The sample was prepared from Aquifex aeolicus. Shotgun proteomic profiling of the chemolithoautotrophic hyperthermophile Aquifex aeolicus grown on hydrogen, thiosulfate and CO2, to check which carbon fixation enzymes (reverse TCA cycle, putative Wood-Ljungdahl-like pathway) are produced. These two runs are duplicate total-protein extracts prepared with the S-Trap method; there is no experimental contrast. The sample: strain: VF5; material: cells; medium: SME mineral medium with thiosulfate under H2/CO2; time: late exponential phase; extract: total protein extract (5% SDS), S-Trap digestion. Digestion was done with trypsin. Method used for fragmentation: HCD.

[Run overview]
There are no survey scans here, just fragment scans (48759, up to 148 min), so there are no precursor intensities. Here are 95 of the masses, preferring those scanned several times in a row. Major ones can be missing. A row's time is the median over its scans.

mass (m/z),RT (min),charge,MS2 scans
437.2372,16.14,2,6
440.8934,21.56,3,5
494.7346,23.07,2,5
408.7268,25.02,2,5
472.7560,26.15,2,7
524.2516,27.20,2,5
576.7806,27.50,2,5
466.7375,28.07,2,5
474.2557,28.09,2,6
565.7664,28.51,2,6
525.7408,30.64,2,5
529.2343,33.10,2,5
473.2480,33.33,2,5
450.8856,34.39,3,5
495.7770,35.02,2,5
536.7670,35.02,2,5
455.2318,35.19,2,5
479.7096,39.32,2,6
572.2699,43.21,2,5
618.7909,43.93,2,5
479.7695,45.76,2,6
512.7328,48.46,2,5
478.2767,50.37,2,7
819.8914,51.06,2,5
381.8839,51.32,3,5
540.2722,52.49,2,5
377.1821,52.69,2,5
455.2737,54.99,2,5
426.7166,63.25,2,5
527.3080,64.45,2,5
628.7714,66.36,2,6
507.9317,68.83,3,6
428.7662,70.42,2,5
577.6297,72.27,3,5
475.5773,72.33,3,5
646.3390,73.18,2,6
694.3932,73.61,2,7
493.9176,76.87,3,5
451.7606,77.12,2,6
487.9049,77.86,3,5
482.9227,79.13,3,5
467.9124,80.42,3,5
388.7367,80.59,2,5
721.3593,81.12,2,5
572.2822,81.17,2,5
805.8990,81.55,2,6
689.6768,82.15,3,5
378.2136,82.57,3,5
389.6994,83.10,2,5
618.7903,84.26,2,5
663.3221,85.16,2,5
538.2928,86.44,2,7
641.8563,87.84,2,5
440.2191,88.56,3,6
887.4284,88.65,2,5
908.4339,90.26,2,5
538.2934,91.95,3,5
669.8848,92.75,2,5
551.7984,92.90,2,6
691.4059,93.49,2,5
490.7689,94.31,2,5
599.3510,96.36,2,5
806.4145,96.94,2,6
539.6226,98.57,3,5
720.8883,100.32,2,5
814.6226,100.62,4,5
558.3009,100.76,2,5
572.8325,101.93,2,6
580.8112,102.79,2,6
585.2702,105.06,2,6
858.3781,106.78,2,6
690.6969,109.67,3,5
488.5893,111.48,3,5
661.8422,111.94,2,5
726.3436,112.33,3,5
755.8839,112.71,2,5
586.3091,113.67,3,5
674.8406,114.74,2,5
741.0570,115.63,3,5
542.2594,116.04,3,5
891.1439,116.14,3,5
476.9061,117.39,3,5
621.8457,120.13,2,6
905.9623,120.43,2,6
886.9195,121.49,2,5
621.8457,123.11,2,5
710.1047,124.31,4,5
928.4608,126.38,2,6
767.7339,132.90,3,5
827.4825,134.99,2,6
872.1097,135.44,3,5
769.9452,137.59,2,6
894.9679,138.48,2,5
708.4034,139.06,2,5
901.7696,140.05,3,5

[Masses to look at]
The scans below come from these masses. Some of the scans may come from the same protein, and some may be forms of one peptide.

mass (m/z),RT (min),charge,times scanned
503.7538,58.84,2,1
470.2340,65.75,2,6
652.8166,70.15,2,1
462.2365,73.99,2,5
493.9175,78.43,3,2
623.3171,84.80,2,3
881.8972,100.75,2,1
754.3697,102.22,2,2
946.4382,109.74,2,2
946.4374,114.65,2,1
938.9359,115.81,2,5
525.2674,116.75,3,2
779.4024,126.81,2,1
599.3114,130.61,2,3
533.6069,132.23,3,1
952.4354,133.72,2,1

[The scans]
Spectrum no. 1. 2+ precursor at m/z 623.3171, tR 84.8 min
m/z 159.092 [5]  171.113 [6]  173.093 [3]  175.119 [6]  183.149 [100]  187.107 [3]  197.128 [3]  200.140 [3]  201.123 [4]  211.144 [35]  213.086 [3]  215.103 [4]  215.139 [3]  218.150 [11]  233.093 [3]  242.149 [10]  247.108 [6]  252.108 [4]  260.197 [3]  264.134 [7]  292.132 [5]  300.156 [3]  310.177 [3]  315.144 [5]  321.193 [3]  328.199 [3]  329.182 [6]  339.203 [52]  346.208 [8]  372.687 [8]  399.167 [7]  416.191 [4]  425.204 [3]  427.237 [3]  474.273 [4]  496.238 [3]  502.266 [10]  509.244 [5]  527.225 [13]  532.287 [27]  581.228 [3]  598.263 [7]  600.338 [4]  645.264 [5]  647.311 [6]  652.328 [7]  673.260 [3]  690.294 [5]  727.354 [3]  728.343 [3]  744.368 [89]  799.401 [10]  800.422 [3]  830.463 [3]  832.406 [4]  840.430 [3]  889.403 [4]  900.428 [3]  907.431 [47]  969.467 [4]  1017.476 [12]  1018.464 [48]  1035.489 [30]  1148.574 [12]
Candidates: {"PIQYPDWQAK": "99%"}
What each peak is:
218.150,y2
346.208,y3
532.287,y4
647.311,y5
744.368,y6
372.687,y6++
907.431,y7
1035.489,y8
1148.574,y9
211.144,b2
339.203,b3
502.266,b4
900.428,b7
200.140,y2-H2O
201.123,y2-NH3
328.199,y3-H2O
329.182,y3-NH3
1017.476,y8-H2O
1018.464,y8-NH3
509.244,y8-H2O++
321.193,b3-H2O
183.149,a2
474.273,a4
213.086,int(PD)
242.149,int(IQ)
264.134,int(QY-CO)
292.132,int(QY)
315.144,int(WQ)
399.167,int(PDW)
527.225,int(PDWQ)
598.263,int(PDWQA)
159.092,imm W

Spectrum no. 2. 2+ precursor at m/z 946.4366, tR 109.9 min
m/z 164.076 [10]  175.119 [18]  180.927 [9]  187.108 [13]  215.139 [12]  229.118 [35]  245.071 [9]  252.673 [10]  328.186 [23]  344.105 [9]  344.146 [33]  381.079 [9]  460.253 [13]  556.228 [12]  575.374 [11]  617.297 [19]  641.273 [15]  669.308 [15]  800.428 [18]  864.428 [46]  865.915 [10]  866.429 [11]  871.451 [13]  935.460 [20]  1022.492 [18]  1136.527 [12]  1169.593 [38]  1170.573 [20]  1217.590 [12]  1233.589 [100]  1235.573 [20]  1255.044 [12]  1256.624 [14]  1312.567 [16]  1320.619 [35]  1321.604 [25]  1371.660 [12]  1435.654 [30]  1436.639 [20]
Candidates: {"LDVEDSPNSAGSM[+15.9949]IDAVR": "99%"}
What each peak is:
175.119,y1
460.253,y4
864.428,y8
935.460,y9
1022.492,y10
1136.527,y11
1233.589,y12
617.297,y12++
1320.619,y13
1435.654,y14
229.118,b2
328.186,b3
800.428,y8-CH4SO
1169.593,y12-CH4SO
1256.624,y13-CH4SO
641.273,b6-H2O
344.146,int(DVE)

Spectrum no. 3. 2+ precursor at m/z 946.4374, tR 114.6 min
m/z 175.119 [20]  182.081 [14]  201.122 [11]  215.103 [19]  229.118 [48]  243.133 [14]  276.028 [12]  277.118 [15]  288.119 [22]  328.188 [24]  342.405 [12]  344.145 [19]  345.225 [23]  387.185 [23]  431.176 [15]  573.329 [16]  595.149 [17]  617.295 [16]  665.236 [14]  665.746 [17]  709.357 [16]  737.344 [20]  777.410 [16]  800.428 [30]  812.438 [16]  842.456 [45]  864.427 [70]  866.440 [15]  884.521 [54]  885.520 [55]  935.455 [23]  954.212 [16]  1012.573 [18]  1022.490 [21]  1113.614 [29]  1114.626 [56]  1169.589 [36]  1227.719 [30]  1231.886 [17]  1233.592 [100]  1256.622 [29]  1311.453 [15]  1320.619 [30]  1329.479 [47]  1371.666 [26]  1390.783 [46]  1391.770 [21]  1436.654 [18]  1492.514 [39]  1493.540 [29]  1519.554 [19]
Same precursor as scan 2, but 5 min later. Recurring here: scan 2's b3, y1, y8, y9, y10, y12, y12++ and y13.
Candidates: {"LDVEDSPNSAGSM[+15.9949]IDAVR": "99%"}
What each peak is:
175.119,y1
345.225,y3
573.329,y5
864.427,y8
935.455,y9
1022.490,y10
1233.592,y12
617.295,y12++
1320.619,y13
229.118,b2
328.188,b3
800.428,y8-CH4SO
1169.589,y12-CH4SO
1256.622,y13-CH4SO
201.122,a2
344.145,int(DVE)
431.176,int(VEDS)
Likely co-fragmented peptide: ASEVLYITQPAVTQQIK [z=2] - b3 288.119, b4 387.185, y8 884.521, y9 1012.573

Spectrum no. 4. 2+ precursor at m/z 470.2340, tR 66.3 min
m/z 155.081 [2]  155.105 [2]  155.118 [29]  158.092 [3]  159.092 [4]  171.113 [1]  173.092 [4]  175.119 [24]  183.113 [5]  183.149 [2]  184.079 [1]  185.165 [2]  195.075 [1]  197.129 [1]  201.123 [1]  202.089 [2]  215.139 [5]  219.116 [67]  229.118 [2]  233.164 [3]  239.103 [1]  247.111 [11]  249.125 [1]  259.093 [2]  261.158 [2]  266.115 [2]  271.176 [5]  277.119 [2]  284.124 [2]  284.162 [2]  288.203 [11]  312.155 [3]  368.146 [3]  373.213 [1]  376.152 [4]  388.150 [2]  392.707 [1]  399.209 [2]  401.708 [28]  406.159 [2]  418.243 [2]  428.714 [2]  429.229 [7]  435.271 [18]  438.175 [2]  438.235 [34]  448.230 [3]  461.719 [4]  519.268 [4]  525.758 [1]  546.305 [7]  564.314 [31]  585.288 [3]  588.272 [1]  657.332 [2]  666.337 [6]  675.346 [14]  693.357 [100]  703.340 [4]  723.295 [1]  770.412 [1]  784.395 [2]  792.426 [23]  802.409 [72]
Candidates: {"M[+15.9949]VEEFIR": "99%"}
What each peak is:
175.119,y1
288.203,y2
435.271,y3
564.314,y4
693.357,y5
792.426,y6
247.111,b2
376.152,b3
158.092,y1-NH3
271.176,y2-NH3
418.243,y3-NH3
546.305,y4-H2O
675.346,y5-H2O
183.113,b2-CH4SO
312.155,b3-CH4SO
219.116,a2
438.235,prec-CH4SO++
461.719,prec-NH3++
201.123,int(VE-CO)
229.118,int(VE)
233.164,int(FI-CO)
249.125,int(EF-CO)
259.093,int(EE)
261.158,int(FI)
277.119,int(EF)
388.150,int(EEF-H2O)
406.159,int(EEF)

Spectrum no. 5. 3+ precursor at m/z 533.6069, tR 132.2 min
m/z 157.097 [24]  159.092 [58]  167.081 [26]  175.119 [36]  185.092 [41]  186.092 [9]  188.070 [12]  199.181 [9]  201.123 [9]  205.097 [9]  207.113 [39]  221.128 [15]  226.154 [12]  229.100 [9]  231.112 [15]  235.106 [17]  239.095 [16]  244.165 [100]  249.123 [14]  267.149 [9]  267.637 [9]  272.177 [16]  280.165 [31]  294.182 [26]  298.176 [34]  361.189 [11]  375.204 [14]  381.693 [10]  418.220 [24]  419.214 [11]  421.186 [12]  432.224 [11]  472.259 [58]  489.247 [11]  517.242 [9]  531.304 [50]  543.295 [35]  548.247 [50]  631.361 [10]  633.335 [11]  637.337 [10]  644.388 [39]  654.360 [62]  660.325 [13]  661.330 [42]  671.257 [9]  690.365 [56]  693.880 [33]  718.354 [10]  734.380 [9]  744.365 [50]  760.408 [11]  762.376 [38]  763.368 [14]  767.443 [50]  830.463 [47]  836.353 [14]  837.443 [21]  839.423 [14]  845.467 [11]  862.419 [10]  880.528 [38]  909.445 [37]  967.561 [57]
Candidates: unassigned
Seems to contain ions of: AYWIIGWR [z=2] - y1 175.119, b2 235.106, y3 418.220, b3 421.186, y4 531.304, y5 644.388, y6 830.463

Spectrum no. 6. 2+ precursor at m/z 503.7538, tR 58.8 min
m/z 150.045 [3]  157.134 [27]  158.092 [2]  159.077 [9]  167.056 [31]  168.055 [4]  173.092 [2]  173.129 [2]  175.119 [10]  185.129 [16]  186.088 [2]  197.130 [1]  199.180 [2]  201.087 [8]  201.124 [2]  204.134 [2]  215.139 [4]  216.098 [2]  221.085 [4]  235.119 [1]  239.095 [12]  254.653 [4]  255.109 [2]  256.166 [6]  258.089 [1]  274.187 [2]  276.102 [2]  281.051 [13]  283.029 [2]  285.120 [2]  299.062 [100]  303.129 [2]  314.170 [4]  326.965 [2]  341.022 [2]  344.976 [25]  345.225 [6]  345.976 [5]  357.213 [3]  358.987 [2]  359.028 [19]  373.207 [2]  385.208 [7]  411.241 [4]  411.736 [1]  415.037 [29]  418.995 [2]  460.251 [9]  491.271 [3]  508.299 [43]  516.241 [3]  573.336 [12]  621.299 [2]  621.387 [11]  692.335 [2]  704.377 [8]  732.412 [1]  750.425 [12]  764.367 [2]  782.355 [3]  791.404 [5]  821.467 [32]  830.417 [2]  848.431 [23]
Compared with scan 3, this peptide measures about 885.37 Da lighter. The peaks in common include scan 3's y1, y3 and y5.
Candidates: {"SAGSMIDAVR": "99%"}
What each peak is:
175.119,y1
274.187,y2
345.225,y3
460.251,y4
573.336,y5
704.377,y6
791.404,y7
848.431,y8
159.077,b2
216.098,b3
303.129,b4
158.092,y1-NH3
830.417,y8-H2O
285.120,b4-H2O

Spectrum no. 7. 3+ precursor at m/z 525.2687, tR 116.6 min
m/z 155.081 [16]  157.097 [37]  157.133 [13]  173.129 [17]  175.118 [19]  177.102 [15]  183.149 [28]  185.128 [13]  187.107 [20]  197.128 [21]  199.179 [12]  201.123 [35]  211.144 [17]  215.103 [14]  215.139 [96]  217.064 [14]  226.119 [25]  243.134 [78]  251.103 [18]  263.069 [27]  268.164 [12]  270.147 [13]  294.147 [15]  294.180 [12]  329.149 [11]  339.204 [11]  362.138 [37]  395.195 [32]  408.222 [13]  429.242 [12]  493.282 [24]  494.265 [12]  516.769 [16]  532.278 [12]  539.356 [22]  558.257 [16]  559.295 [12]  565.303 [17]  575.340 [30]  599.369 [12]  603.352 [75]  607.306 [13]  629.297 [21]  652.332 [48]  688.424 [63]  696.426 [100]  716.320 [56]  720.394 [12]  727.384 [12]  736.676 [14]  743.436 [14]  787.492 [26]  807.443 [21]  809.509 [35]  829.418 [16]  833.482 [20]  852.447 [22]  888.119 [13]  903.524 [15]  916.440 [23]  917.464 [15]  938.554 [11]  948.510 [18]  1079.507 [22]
Candidates: {"GVAGPLYSISAYTM[+15.9949]K": "99%"}
What each peak is:
294.147,y2
395.195,y3
558.257,y4
629.297,y5
716.320,y6
829.418,y7
916.440,y8
1079.507,y9
157.097,b2
652.332,y6-CH4SO
852.447,y8-CH4SO
727.384,b8-H2O

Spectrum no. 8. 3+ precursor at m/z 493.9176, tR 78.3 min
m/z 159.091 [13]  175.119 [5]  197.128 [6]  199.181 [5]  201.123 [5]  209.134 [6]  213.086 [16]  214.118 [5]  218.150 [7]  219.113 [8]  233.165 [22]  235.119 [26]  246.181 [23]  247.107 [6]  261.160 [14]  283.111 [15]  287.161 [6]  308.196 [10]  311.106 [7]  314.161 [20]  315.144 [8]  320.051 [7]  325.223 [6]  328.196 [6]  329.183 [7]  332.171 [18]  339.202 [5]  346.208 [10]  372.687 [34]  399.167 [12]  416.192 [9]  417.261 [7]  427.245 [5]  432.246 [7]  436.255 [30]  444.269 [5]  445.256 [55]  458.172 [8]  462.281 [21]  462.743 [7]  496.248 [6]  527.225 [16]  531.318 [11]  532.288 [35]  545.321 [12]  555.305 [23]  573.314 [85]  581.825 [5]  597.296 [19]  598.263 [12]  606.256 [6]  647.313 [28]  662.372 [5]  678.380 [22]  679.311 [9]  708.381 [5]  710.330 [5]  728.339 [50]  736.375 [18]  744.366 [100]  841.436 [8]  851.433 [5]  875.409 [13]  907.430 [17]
Compared with scan 1, the neutral mass is about 234.11 Da heavier. Recurring here: scan 1's y2, y3, y4, y5, y6, y6++ and y7. Moved by the same mass: scan 1's b2 to 445.256 (b4 here), b3 to 573.314 (b5 here), b4 to 736.375 (b6 here).
Candidates: {"HPPIQYPDWQAK": "99%"}
What each peak is:
218.150,y2
346.208,y3
532.288,y4
647.313,y5
744.366,y6
372.687,y6++
907.430,y7
235.119,b2
332.171,b3
445.256,b4
573.314,b5
287.161,b5++
736.375,b6
201.123,y2-NH3
328.196,y3-H2O
329.183,y3-NH3
314.161,b3-H2O
427.245,b4-H2O
555.305,b5-H2O
417.261,a4
545.321,a5
708.381,a6
213.086,int(PD)
308.196,int(PPI)
315.144,int(WQ)
339.202,int(PIQ)
399.167,int(PDW)
436.255,int(PPIQ)
527.225,int(PDWQ)
598.263,int(PDWQA)
159.091,imm W

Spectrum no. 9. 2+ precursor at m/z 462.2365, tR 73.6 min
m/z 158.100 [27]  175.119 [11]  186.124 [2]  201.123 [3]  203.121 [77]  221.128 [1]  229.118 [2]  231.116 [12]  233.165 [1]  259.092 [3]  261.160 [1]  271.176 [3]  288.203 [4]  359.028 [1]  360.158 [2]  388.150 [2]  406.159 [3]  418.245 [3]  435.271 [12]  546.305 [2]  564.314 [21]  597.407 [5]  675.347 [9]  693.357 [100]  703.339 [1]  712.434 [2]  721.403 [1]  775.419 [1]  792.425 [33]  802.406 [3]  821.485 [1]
Against scan 4, the neutral mass is about 16.00 Da lighter. The peaks in common include that scan's y1, y2, y3, y4, y5 and y6. Moved by the same mass: that scan's b2 to 231.116, b3 to 360.158.
Candidates: {"MVEEFIR": "99%"}
What each peak is:
175.119,y1
288.203,y2
435.271,y3
564.314,y4
693.357,y5
792.425,y6
231.116,b2
360.158,b3
271.176,y2-NH3
418.245,y3-NH3
546.305,y4-H2O
675.347,y5-H2O
203.121,a2
201.123,int(VE-CO)
229.118,int(VE)
233.165,int(FI-CO)
259.092,int(EE)
261.160,int(FI)
388.150,int(EEF-H2O)
406.159,int(EEF)

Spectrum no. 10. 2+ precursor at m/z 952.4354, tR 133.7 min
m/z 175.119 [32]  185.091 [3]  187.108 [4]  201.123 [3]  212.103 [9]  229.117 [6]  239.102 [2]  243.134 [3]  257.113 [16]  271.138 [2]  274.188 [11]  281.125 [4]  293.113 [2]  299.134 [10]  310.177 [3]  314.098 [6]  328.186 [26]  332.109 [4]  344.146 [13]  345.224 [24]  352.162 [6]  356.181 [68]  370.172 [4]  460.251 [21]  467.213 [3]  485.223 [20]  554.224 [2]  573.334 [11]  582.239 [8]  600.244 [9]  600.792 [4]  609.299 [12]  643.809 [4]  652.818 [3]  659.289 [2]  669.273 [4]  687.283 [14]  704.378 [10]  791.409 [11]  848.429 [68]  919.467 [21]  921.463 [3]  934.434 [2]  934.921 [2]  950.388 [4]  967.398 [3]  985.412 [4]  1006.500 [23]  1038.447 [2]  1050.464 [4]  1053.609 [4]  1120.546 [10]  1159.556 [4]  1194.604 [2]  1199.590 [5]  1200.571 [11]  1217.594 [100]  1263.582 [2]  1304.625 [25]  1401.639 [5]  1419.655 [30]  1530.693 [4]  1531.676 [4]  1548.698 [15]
Against scan 3, the neutral mass is about 12.00 Da heavier. Recurring here: scan 3's y1, y3 and y5.
Candidates: {"[+27.9949]-LDVEDSPNSAGSMIDAVR": "75%"}
What each peak is:
175.119,y1
274.188,y2
345.224,y3
460.251,y4
573.334,y5
704.378,y6
791.409,y7
848.429,y8
919.467,y9
1006.500,y10
1120.546,y11
1217.594,y12
609.299,y12++
1304.625,y13
652.818,y13++
1419.655,y14
1548.698,y15
257.113,b2
356.181,b3
485.223,b4
687.283,b6
985.412,b9
1199.590,y12-H2O
1200.571,y12-NH3
600.792,y12-NH3++
643.809,y13-H2O++
1401.639,y14-H2O
1530.693,y15-H2O
1531.676,y15-NH3
239.102,b2-H2O
467.213,b4-H2O
582.239,b5-H2O
669.273,b6-H2O
967.398,b9-H2O
1038.447,b10-H2O
229.117,a2
328.186,a3
659.289,a6
185.091,int(SP)
212.103,int(PN)
281.125,int(SPN-H2O)
299.134,int(SPN)
314.098,int(EDS-H2O)
332.109,int(EDS)
344.146,int(DVE)
370.172,int(PNSA)

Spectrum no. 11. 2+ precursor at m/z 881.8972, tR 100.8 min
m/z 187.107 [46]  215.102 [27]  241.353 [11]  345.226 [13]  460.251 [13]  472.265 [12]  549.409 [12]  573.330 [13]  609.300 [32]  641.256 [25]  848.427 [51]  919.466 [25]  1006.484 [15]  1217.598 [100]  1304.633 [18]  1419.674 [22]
Relative to scan 6, this peptide measures about 756.29 Da heavier. Shared peaks include scan 6's y3, y4, y5 and y8.
Candidates: {"DVEDSPNSAGSMIDAVR": "99%"}
What each peak is:
345.226,y3
460.251,y4
573.330,y5
848.427,y8
919.466,y9
1006.484,y10
1217.598,y12
609.300,y12++
1304.633,y13
1419.674,y14
215.102,b2
187.107,a2

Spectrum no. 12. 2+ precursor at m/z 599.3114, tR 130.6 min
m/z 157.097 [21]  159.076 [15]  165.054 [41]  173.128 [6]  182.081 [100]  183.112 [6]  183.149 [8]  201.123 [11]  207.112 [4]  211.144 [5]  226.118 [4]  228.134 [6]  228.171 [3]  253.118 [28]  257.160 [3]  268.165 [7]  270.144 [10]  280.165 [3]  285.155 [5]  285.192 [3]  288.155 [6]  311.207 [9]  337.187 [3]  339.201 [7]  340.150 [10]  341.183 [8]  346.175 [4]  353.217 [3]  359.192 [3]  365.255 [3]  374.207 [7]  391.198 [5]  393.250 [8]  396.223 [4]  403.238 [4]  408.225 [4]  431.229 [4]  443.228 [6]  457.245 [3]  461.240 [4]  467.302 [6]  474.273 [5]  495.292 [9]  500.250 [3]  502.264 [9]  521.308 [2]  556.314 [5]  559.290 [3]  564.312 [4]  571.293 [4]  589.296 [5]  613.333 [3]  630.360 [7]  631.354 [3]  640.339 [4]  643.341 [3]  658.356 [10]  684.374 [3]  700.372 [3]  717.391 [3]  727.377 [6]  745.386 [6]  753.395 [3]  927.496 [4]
Compared with scan 7, this peptide measures about 376.18 Da lighter. Shared peaks include that scan's b2. Moved by the same mass: that scan's y4 to 182.081 (y1 here), y5 to 253.118 (y2 here), y6 to 340.150 (y3 here).
Candidates: {"GVAGPLYSISAY": "99%"}
What each peak is:
182.081,y1
253.118,y2
340.150,y3
157.097,b2
228.134,b3
285.155,b4
495.292,b6
658.356,b7
745.386,b8
640.339,b7-H2O
727.377,b8-H2O
927.496,b10-H2O
257.160,a4
630.360,a7
717.391,a8
159.076,int(SA)
173.128,int(SI-CO)
183.112,int(SI-H2O)
183.149,int(PL-CO)
201.123,int(SI)
211.144,int(PL)
226.118,int(AGP)
268.165,int(GPL)
270.144,int(SIS-H2O)
288.155,int(SIS)
339.201,int(AGPL)
359.192,int(SISA)
374.207,int(PLY)
431.229,int(GPLY)
461.240,int(PLYS)

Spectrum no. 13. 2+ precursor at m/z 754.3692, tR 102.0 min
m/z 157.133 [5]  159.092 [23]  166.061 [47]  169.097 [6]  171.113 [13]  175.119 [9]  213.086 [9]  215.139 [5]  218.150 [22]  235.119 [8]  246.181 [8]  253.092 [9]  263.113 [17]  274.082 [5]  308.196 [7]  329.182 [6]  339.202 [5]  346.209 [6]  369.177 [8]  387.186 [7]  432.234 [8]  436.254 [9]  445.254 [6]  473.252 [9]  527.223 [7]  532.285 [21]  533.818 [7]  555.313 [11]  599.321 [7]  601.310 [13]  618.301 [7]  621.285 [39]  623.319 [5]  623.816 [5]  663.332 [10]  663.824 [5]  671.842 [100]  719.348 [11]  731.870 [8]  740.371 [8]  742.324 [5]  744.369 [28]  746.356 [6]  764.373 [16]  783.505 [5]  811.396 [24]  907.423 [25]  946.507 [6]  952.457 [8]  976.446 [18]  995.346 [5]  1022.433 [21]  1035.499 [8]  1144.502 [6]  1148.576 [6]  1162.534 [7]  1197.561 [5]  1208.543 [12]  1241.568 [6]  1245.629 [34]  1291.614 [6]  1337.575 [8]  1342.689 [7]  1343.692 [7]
Relative to scan 8, this peptide measures about 27.99 Da heavier. The peaks in common include that scan's y2, y3, y4, y6 and y7. Shifted by that mass: that scan's b2 to 263.113, b4 to 473.252, b5 to 601.310, b6 to 764.373.
Candidates: {"[+27.9949]-HPPIQYPDWQAK": "85%"}
What each peak is:
218.150,y2
346.209,y3
532.285,y4
744.369,y6
907.423,y7
1035.499,y8
1148.576,y9
1245.629,y10
623.319,y10++
1342.689,y11
671.842,y11++
166.061,b1
263.113,b2
473.252,b4
601.310,b5
764.373,b6
976.446,b8
1162.534,b9
329.182,y3-NH3
663.332,y11-NH3++
746.356,b6-H2O
235.119,a2
445.254,a4
213.086,int(PD)
308.196,int(PPI)
339.202,int(PIQ)
436.254,int(PPIQ)
527.223,int(PDWQ)
599.321,int(PPIQY)
159.092,imm W
623.816,y10++ isotope
1343.692,y11 isotope

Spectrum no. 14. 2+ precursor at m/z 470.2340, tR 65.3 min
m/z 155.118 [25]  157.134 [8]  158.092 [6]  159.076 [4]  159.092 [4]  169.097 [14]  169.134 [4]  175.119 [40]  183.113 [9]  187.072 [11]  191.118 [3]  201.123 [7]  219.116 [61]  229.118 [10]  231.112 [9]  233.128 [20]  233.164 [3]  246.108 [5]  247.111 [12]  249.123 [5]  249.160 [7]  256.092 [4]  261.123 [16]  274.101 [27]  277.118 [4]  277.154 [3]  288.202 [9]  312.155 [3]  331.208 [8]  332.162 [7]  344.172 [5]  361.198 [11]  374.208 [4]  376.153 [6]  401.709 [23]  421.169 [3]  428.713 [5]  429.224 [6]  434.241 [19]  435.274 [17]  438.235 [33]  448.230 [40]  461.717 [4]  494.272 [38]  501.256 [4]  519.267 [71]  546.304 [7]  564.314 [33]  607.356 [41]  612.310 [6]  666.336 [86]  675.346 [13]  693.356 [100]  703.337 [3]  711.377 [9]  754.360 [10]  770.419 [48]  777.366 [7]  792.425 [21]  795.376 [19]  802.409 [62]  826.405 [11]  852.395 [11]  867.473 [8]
Same precursor as scan 4. Shared peaks include scan 4's b2, b3, y1, y2, y3, y4, y5 and y6.
Candidates: {"M[+15.9949]VEEFIR": "99%"}
What each peak is:
175.119,y1
288.202,y2
435.274,y3
564.314,y4
693.356,y5
792.425,y6
247.111,b2
376.153,b3
158.092,y1-NH3
546.304,y4-H2O
675.346,y5-H2O
183.113,b2-CH4SO
312.155,b3-CH4SO
219.116,a2
438.235,prec-CH4SO++
461.717,prec-NH3++
Likely co-fragmented peptide: SGEFASWR [z=2] - b3 274.101, y2 361.198, b4 421.169, y3 448.230, y4 519.267, y5 666.336, y6 795.376, y7 852.395

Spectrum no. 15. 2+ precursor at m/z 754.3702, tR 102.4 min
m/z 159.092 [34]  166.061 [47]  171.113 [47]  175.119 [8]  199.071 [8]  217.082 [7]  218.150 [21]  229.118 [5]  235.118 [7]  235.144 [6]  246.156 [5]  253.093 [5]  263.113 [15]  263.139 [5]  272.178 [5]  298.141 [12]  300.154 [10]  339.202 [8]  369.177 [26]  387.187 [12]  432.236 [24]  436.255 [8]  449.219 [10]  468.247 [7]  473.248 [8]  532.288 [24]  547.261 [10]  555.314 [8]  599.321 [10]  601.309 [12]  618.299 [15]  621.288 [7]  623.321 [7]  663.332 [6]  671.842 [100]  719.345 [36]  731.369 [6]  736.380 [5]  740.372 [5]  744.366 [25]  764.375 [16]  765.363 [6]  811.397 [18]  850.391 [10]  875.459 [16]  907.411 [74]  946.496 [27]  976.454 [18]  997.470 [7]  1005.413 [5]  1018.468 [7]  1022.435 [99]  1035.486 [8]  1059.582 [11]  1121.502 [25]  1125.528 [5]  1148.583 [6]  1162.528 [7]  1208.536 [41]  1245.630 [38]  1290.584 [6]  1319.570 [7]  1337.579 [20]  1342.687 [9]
Same precursor as scan 13 and at about the same time. The peaks in common include scan 13's y4, y6, y8, y9, y10, y10++, y11 and y11++.
Candidates: {"[+27.9949]-HPPIQYPDWQAK": "75%"}
What each peak is:
218.150,y2
532.288,y4
744.366,y6
1035.486,y8
1148.583,y9
1245.630,y10
623.321,y10++
1342.687,y11
671.842,y11++
166.061,b1
263.113,b2
473.248,b4
601.309,b5
764.375,b6
976.454,b8
1162.528,b9
1290.584,b10
1018.468,y8-NH3
663.332,y11-NH3++
235.118,a2
736.380,a6
339.202,int(PIQ)
436.255,int(PPIQ)
599.321,int(PPIQY)
159.092,imm W

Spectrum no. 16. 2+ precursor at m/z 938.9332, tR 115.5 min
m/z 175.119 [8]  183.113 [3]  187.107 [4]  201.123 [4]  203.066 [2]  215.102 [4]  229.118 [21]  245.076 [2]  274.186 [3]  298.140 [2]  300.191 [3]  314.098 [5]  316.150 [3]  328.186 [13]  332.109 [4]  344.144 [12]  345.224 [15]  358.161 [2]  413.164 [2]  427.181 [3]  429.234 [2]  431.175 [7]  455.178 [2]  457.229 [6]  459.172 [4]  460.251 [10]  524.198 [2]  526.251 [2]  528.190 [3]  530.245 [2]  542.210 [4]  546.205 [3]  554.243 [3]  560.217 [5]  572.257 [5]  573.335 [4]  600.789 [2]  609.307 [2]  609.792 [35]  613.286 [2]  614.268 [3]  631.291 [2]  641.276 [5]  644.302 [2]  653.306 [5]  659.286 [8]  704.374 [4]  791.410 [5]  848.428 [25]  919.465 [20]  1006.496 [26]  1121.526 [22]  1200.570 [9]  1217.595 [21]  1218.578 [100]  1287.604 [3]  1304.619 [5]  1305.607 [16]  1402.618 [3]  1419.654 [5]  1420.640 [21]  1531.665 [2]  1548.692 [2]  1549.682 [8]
Against scan 2, this peptide measures about 15.01 Da lighter. Recurring here: scan 2's b2, b3, y1 and y4. Shifted by that mass, divided by the ion's charge: that scan's y11 to 1121.526, y12 to 1218.578, y12++ to 609.792, y13 to 1305.607, y14 to 1420.640.
Candidates: {"LDVEDSPN[+0.9840]SAGSMIDAVR": "99%"}
What each peak is:
175.119,y1
274.186,y2
345.224,y3
460.251,y4
573.335,y5
704.374,y6
791.410,y7
848.428,y8
919.465,y9
1006.496,y10
1121.526,y11
1218.578,y12
609.792,y12++
1305.607,y13
653.306,y13++
1420.640,y14
1549.682,y15
229.118,b2
328.186,b3
457.229,b4
572.257,b5
659.286,b6
1200.570,y12-H2O
600.789,y12-H2O++
1287.604,y13-H2O
644.302,y13-H2O++
1402.618,y14-H2O
1531.665,y15-H2O
554.243,b5-H2O
641.276,b6-H2O
201.123,a2
300.191,a3
429.234,a4
631.291,a6
187.107,int(DV-CO)
203.066,int(DS)
215.102,int(DV)
245.076,int(ED)
314.098,int(EDS-H2O)
332.109,int(EDS)
344.144,int(DVE)
431.175,int(VEDS)
459.172,int(DVED)

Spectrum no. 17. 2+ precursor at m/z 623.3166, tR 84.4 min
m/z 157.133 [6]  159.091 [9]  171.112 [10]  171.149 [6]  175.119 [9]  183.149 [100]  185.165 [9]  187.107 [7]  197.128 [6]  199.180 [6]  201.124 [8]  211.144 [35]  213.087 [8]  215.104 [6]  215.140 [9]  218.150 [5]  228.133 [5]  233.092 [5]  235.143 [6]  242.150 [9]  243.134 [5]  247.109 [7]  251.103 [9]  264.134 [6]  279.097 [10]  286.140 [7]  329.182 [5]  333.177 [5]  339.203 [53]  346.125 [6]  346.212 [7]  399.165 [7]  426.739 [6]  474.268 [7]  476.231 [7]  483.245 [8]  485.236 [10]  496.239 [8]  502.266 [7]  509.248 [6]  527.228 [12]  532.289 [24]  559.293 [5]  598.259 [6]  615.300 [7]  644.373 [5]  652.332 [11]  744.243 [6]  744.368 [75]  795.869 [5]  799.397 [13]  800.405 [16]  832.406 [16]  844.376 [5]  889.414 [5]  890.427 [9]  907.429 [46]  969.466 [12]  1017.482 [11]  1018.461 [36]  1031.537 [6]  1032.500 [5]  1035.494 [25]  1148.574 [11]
The same precursor as scan 1 and at about the same time. The peaks in common include scan 1's b4, y2, y3, y4, y6, y7, y8 and y9.
Candidates: {"PIQYPDWQAK": "99%"}
What each peak is:
218.150,y2
346.212,y3
532.289,y4
744.368,y6
907.429,y7
1035.494,y8
1148.574,y9
211.144,b2
339.203,b3
502.266,b4
201.124,y2-NH3
329.182,y3-NH3
889.414,y7-H2O
1017.482,y8-H2O
1018.461,y8-NH3
509.248,y8-H2O++
485.236,b4-NH3
183.149,a2
474.268,a4
213.087,int(PD)
242.150,int(IQ)
399.165,int(PDW)
527.228,int(PDWQ)
598.259,int(PDWQA)
159.091,imm W

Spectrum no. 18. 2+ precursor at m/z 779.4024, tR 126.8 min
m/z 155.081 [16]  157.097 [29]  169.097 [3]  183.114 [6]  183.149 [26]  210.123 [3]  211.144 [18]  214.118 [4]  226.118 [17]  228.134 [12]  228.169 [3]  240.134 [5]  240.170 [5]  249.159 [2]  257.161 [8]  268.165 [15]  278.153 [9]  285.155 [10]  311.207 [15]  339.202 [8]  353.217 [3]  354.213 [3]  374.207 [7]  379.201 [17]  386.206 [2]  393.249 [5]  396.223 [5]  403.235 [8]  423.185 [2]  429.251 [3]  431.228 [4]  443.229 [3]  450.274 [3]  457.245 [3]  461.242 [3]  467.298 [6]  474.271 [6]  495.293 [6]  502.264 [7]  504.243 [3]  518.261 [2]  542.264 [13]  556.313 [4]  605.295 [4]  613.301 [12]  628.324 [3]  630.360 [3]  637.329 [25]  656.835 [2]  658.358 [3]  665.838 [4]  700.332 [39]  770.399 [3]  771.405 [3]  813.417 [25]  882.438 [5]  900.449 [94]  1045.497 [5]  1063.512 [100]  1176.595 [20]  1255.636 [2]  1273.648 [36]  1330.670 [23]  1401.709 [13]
Relative to scan 7, the neutral mass is about 15.99 Da lighter. Shared peaks include scan 7's b2. Shifted by that mass: scan 7's y2 to 278.153, y3 to 379.201, y4 to 542.264, y5 to 613.301, y6 to 700.332.
Candidates: {"GVAGPLYSISAYTMK": "99%"}
What each peak is:
278.153,y2
379.201,y3
542.264,y4
613.301,y5
700.332,y6
813.417,y7
900.449,y8
1063.512,y9
1176.595,y10
1273.648,y11
637.329,y11++
1330.670,y12
665.838,y12++
1401.709,y13
157.097,b2
228.134,b3
285.155,b4
495.293,b6
658.358,b7
882.438,y8-H2O
1045.497,y9-H2O
1255.636,y11-H2O
628.324,y11-H2O++
656.835,y12-H2O++
210.123,b3-H2O
257.161,a4
467.298,a6
630.360,a7
770.399,prec-H2O++
155.081,int(GP)
183.149,int(PL-CO)
211.144,int(PL)
226.118,int(AGP)
268.165,int(GPL)
339.202,int(AGPL)
374.207,int(PLY)
423.185,int(SAYT)
431.228,int(GPLY)
461.242,int(PLYS)

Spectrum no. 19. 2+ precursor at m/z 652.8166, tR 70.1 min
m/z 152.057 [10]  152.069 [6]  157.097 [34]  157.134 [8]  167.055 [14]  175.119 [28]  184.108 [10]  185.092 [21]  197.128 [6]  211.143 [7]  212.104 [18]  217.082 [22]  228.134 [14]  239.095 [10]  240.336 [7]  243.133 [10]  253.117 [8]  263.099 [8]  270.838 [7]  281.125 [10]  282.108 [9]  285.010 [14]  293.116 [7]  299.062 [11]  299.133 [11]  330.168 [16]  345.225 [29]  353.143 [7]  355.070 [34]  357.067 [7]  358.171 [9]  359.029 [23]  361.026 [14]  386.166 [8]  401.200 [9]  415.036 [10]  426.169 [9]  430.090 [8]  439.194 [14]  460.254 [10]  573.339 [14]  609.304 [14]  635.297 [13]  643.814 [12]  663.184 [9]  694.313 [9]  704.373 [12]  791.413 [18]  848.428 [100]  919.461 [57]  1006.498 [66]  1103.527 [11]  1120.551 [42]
Against scan 6, the neutral mass is about 298.13 Da heavier. The peaks in common include scan 6's y1, y3, y4, y5, y6, y7 and y8.
Candidates: {"SPNSAGSMIDAVR": "99%"}
What each peak is:
175.119,y1
345.225,y3
460.254,y4
573.339,y5
704.373,y6
791.413,y7
848.428,y8
919.461,y9
1006.498,y10
1120.551,y11
609.304,y12++
185.092,b2
299.133,b3
386.166,b4
1103.527,y11-NH3
281.125,b3-H2O
282.108,b3-NH3
439.194,b5-H2O
157.097,a2
358.171,a4
643.814,prec-H2O++
184.108,int(PN-CO)
212.104,int(PN)

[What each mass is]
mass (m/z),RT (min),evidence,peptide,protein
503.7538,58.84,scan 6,SAGSMIDAVR,Myo-inositol-1-phosphate synthase GAPDH-like domain-containing protein (O67641)
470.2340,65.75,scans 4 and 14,M[+15.9949]VEEFIR,Myo-inositol-1-phosphate synthase GAPDH-like domain-containing protein (O67641)
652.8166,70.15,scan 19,SPNSAGSMIDAVR,Myo-inositol-1-phosphate synthase GAPDH-like domain-containing protein (O67641)
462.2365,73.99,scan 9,MVEEFIR,Myo-inositol-1-phosphate synthase GAPDH-like domain-containing protein (O67641)
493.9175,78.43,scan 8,HPPIQYPDWQAK,Myo-inositol-1-phosphate synthase GAPDH-like domain-containing protein (O67641)
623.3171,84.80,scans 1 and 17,PIQYPDWQAK,Myo-inositol-1-phosphate synthase GAPDH-like domain-containing protein (O67641)
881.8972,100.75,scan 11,DVEDSPNSAGSMIDAVR,Myo-inositol-1-phosphate synthase GAPDH-like domain-containing protein (O67641)
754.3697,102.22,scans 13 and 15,[+27.9949]-HPPIQYPDWQAK,Myo-inositol-1-phosphate synthase GAPDH-like domain-containing protein (O67641)
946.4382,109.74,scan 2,LDVEDSPNSAGSM[+15.9949]IDAVR,Myo-inositol-1-phosphate synthase GAPDH-like domain-containing protein (O67641)
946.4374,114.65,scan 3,LDVEDSPNSAGSM[+15.9949]IDAVR,Myo-inositol-1-phosphate synthase GAPDH-like domain-containing protein (O67641)
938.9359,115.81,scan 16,LDVEDSPN[+0.9840]SAGSMIDAVR,Myo-inositol-1-phosphate synthase GAPDH-like domain-containing protein (O67641)
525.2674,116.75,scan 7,GVAGPLYSISAYTM[+15.9949]K,Myo-inositol-1-phosphate synthase GAPDH-like domain-containing protein (O67641)
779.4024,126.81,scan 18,GVAGPLYSISAYTMK,Myo-inositol-1-phosphate synthase GAPDH-like domain-containing protein (O67641)
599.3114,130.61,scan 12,GVAGPLYSISAY,Myo-inositol-1-phosphate synthase GAPDH-like domain-containing protein (O67641)
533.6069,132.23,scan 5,unassigned,-
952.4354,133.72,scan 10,[+27.9949]-LDVEDSPNSAGSMIDAVR (uncertain),"Myo-inositol-1-phosphate synthase GAPDH-like domain-containing protein (O67641), if the peptide is right"

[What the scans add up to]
- Scans 1, 2, 3, 4, 6, 7, 8, 9, 11, 12, 13, 14, 16, 17, 18 and 19: 9 peptides of Myo-inositol-1-phosphate synthase GAPDH-like domain-containing protein (aq_1763, O67641). These scans cover residues 299-316, 325-351 and 353-359 of its 364 residues. Scans 10 and 15 may belong here too.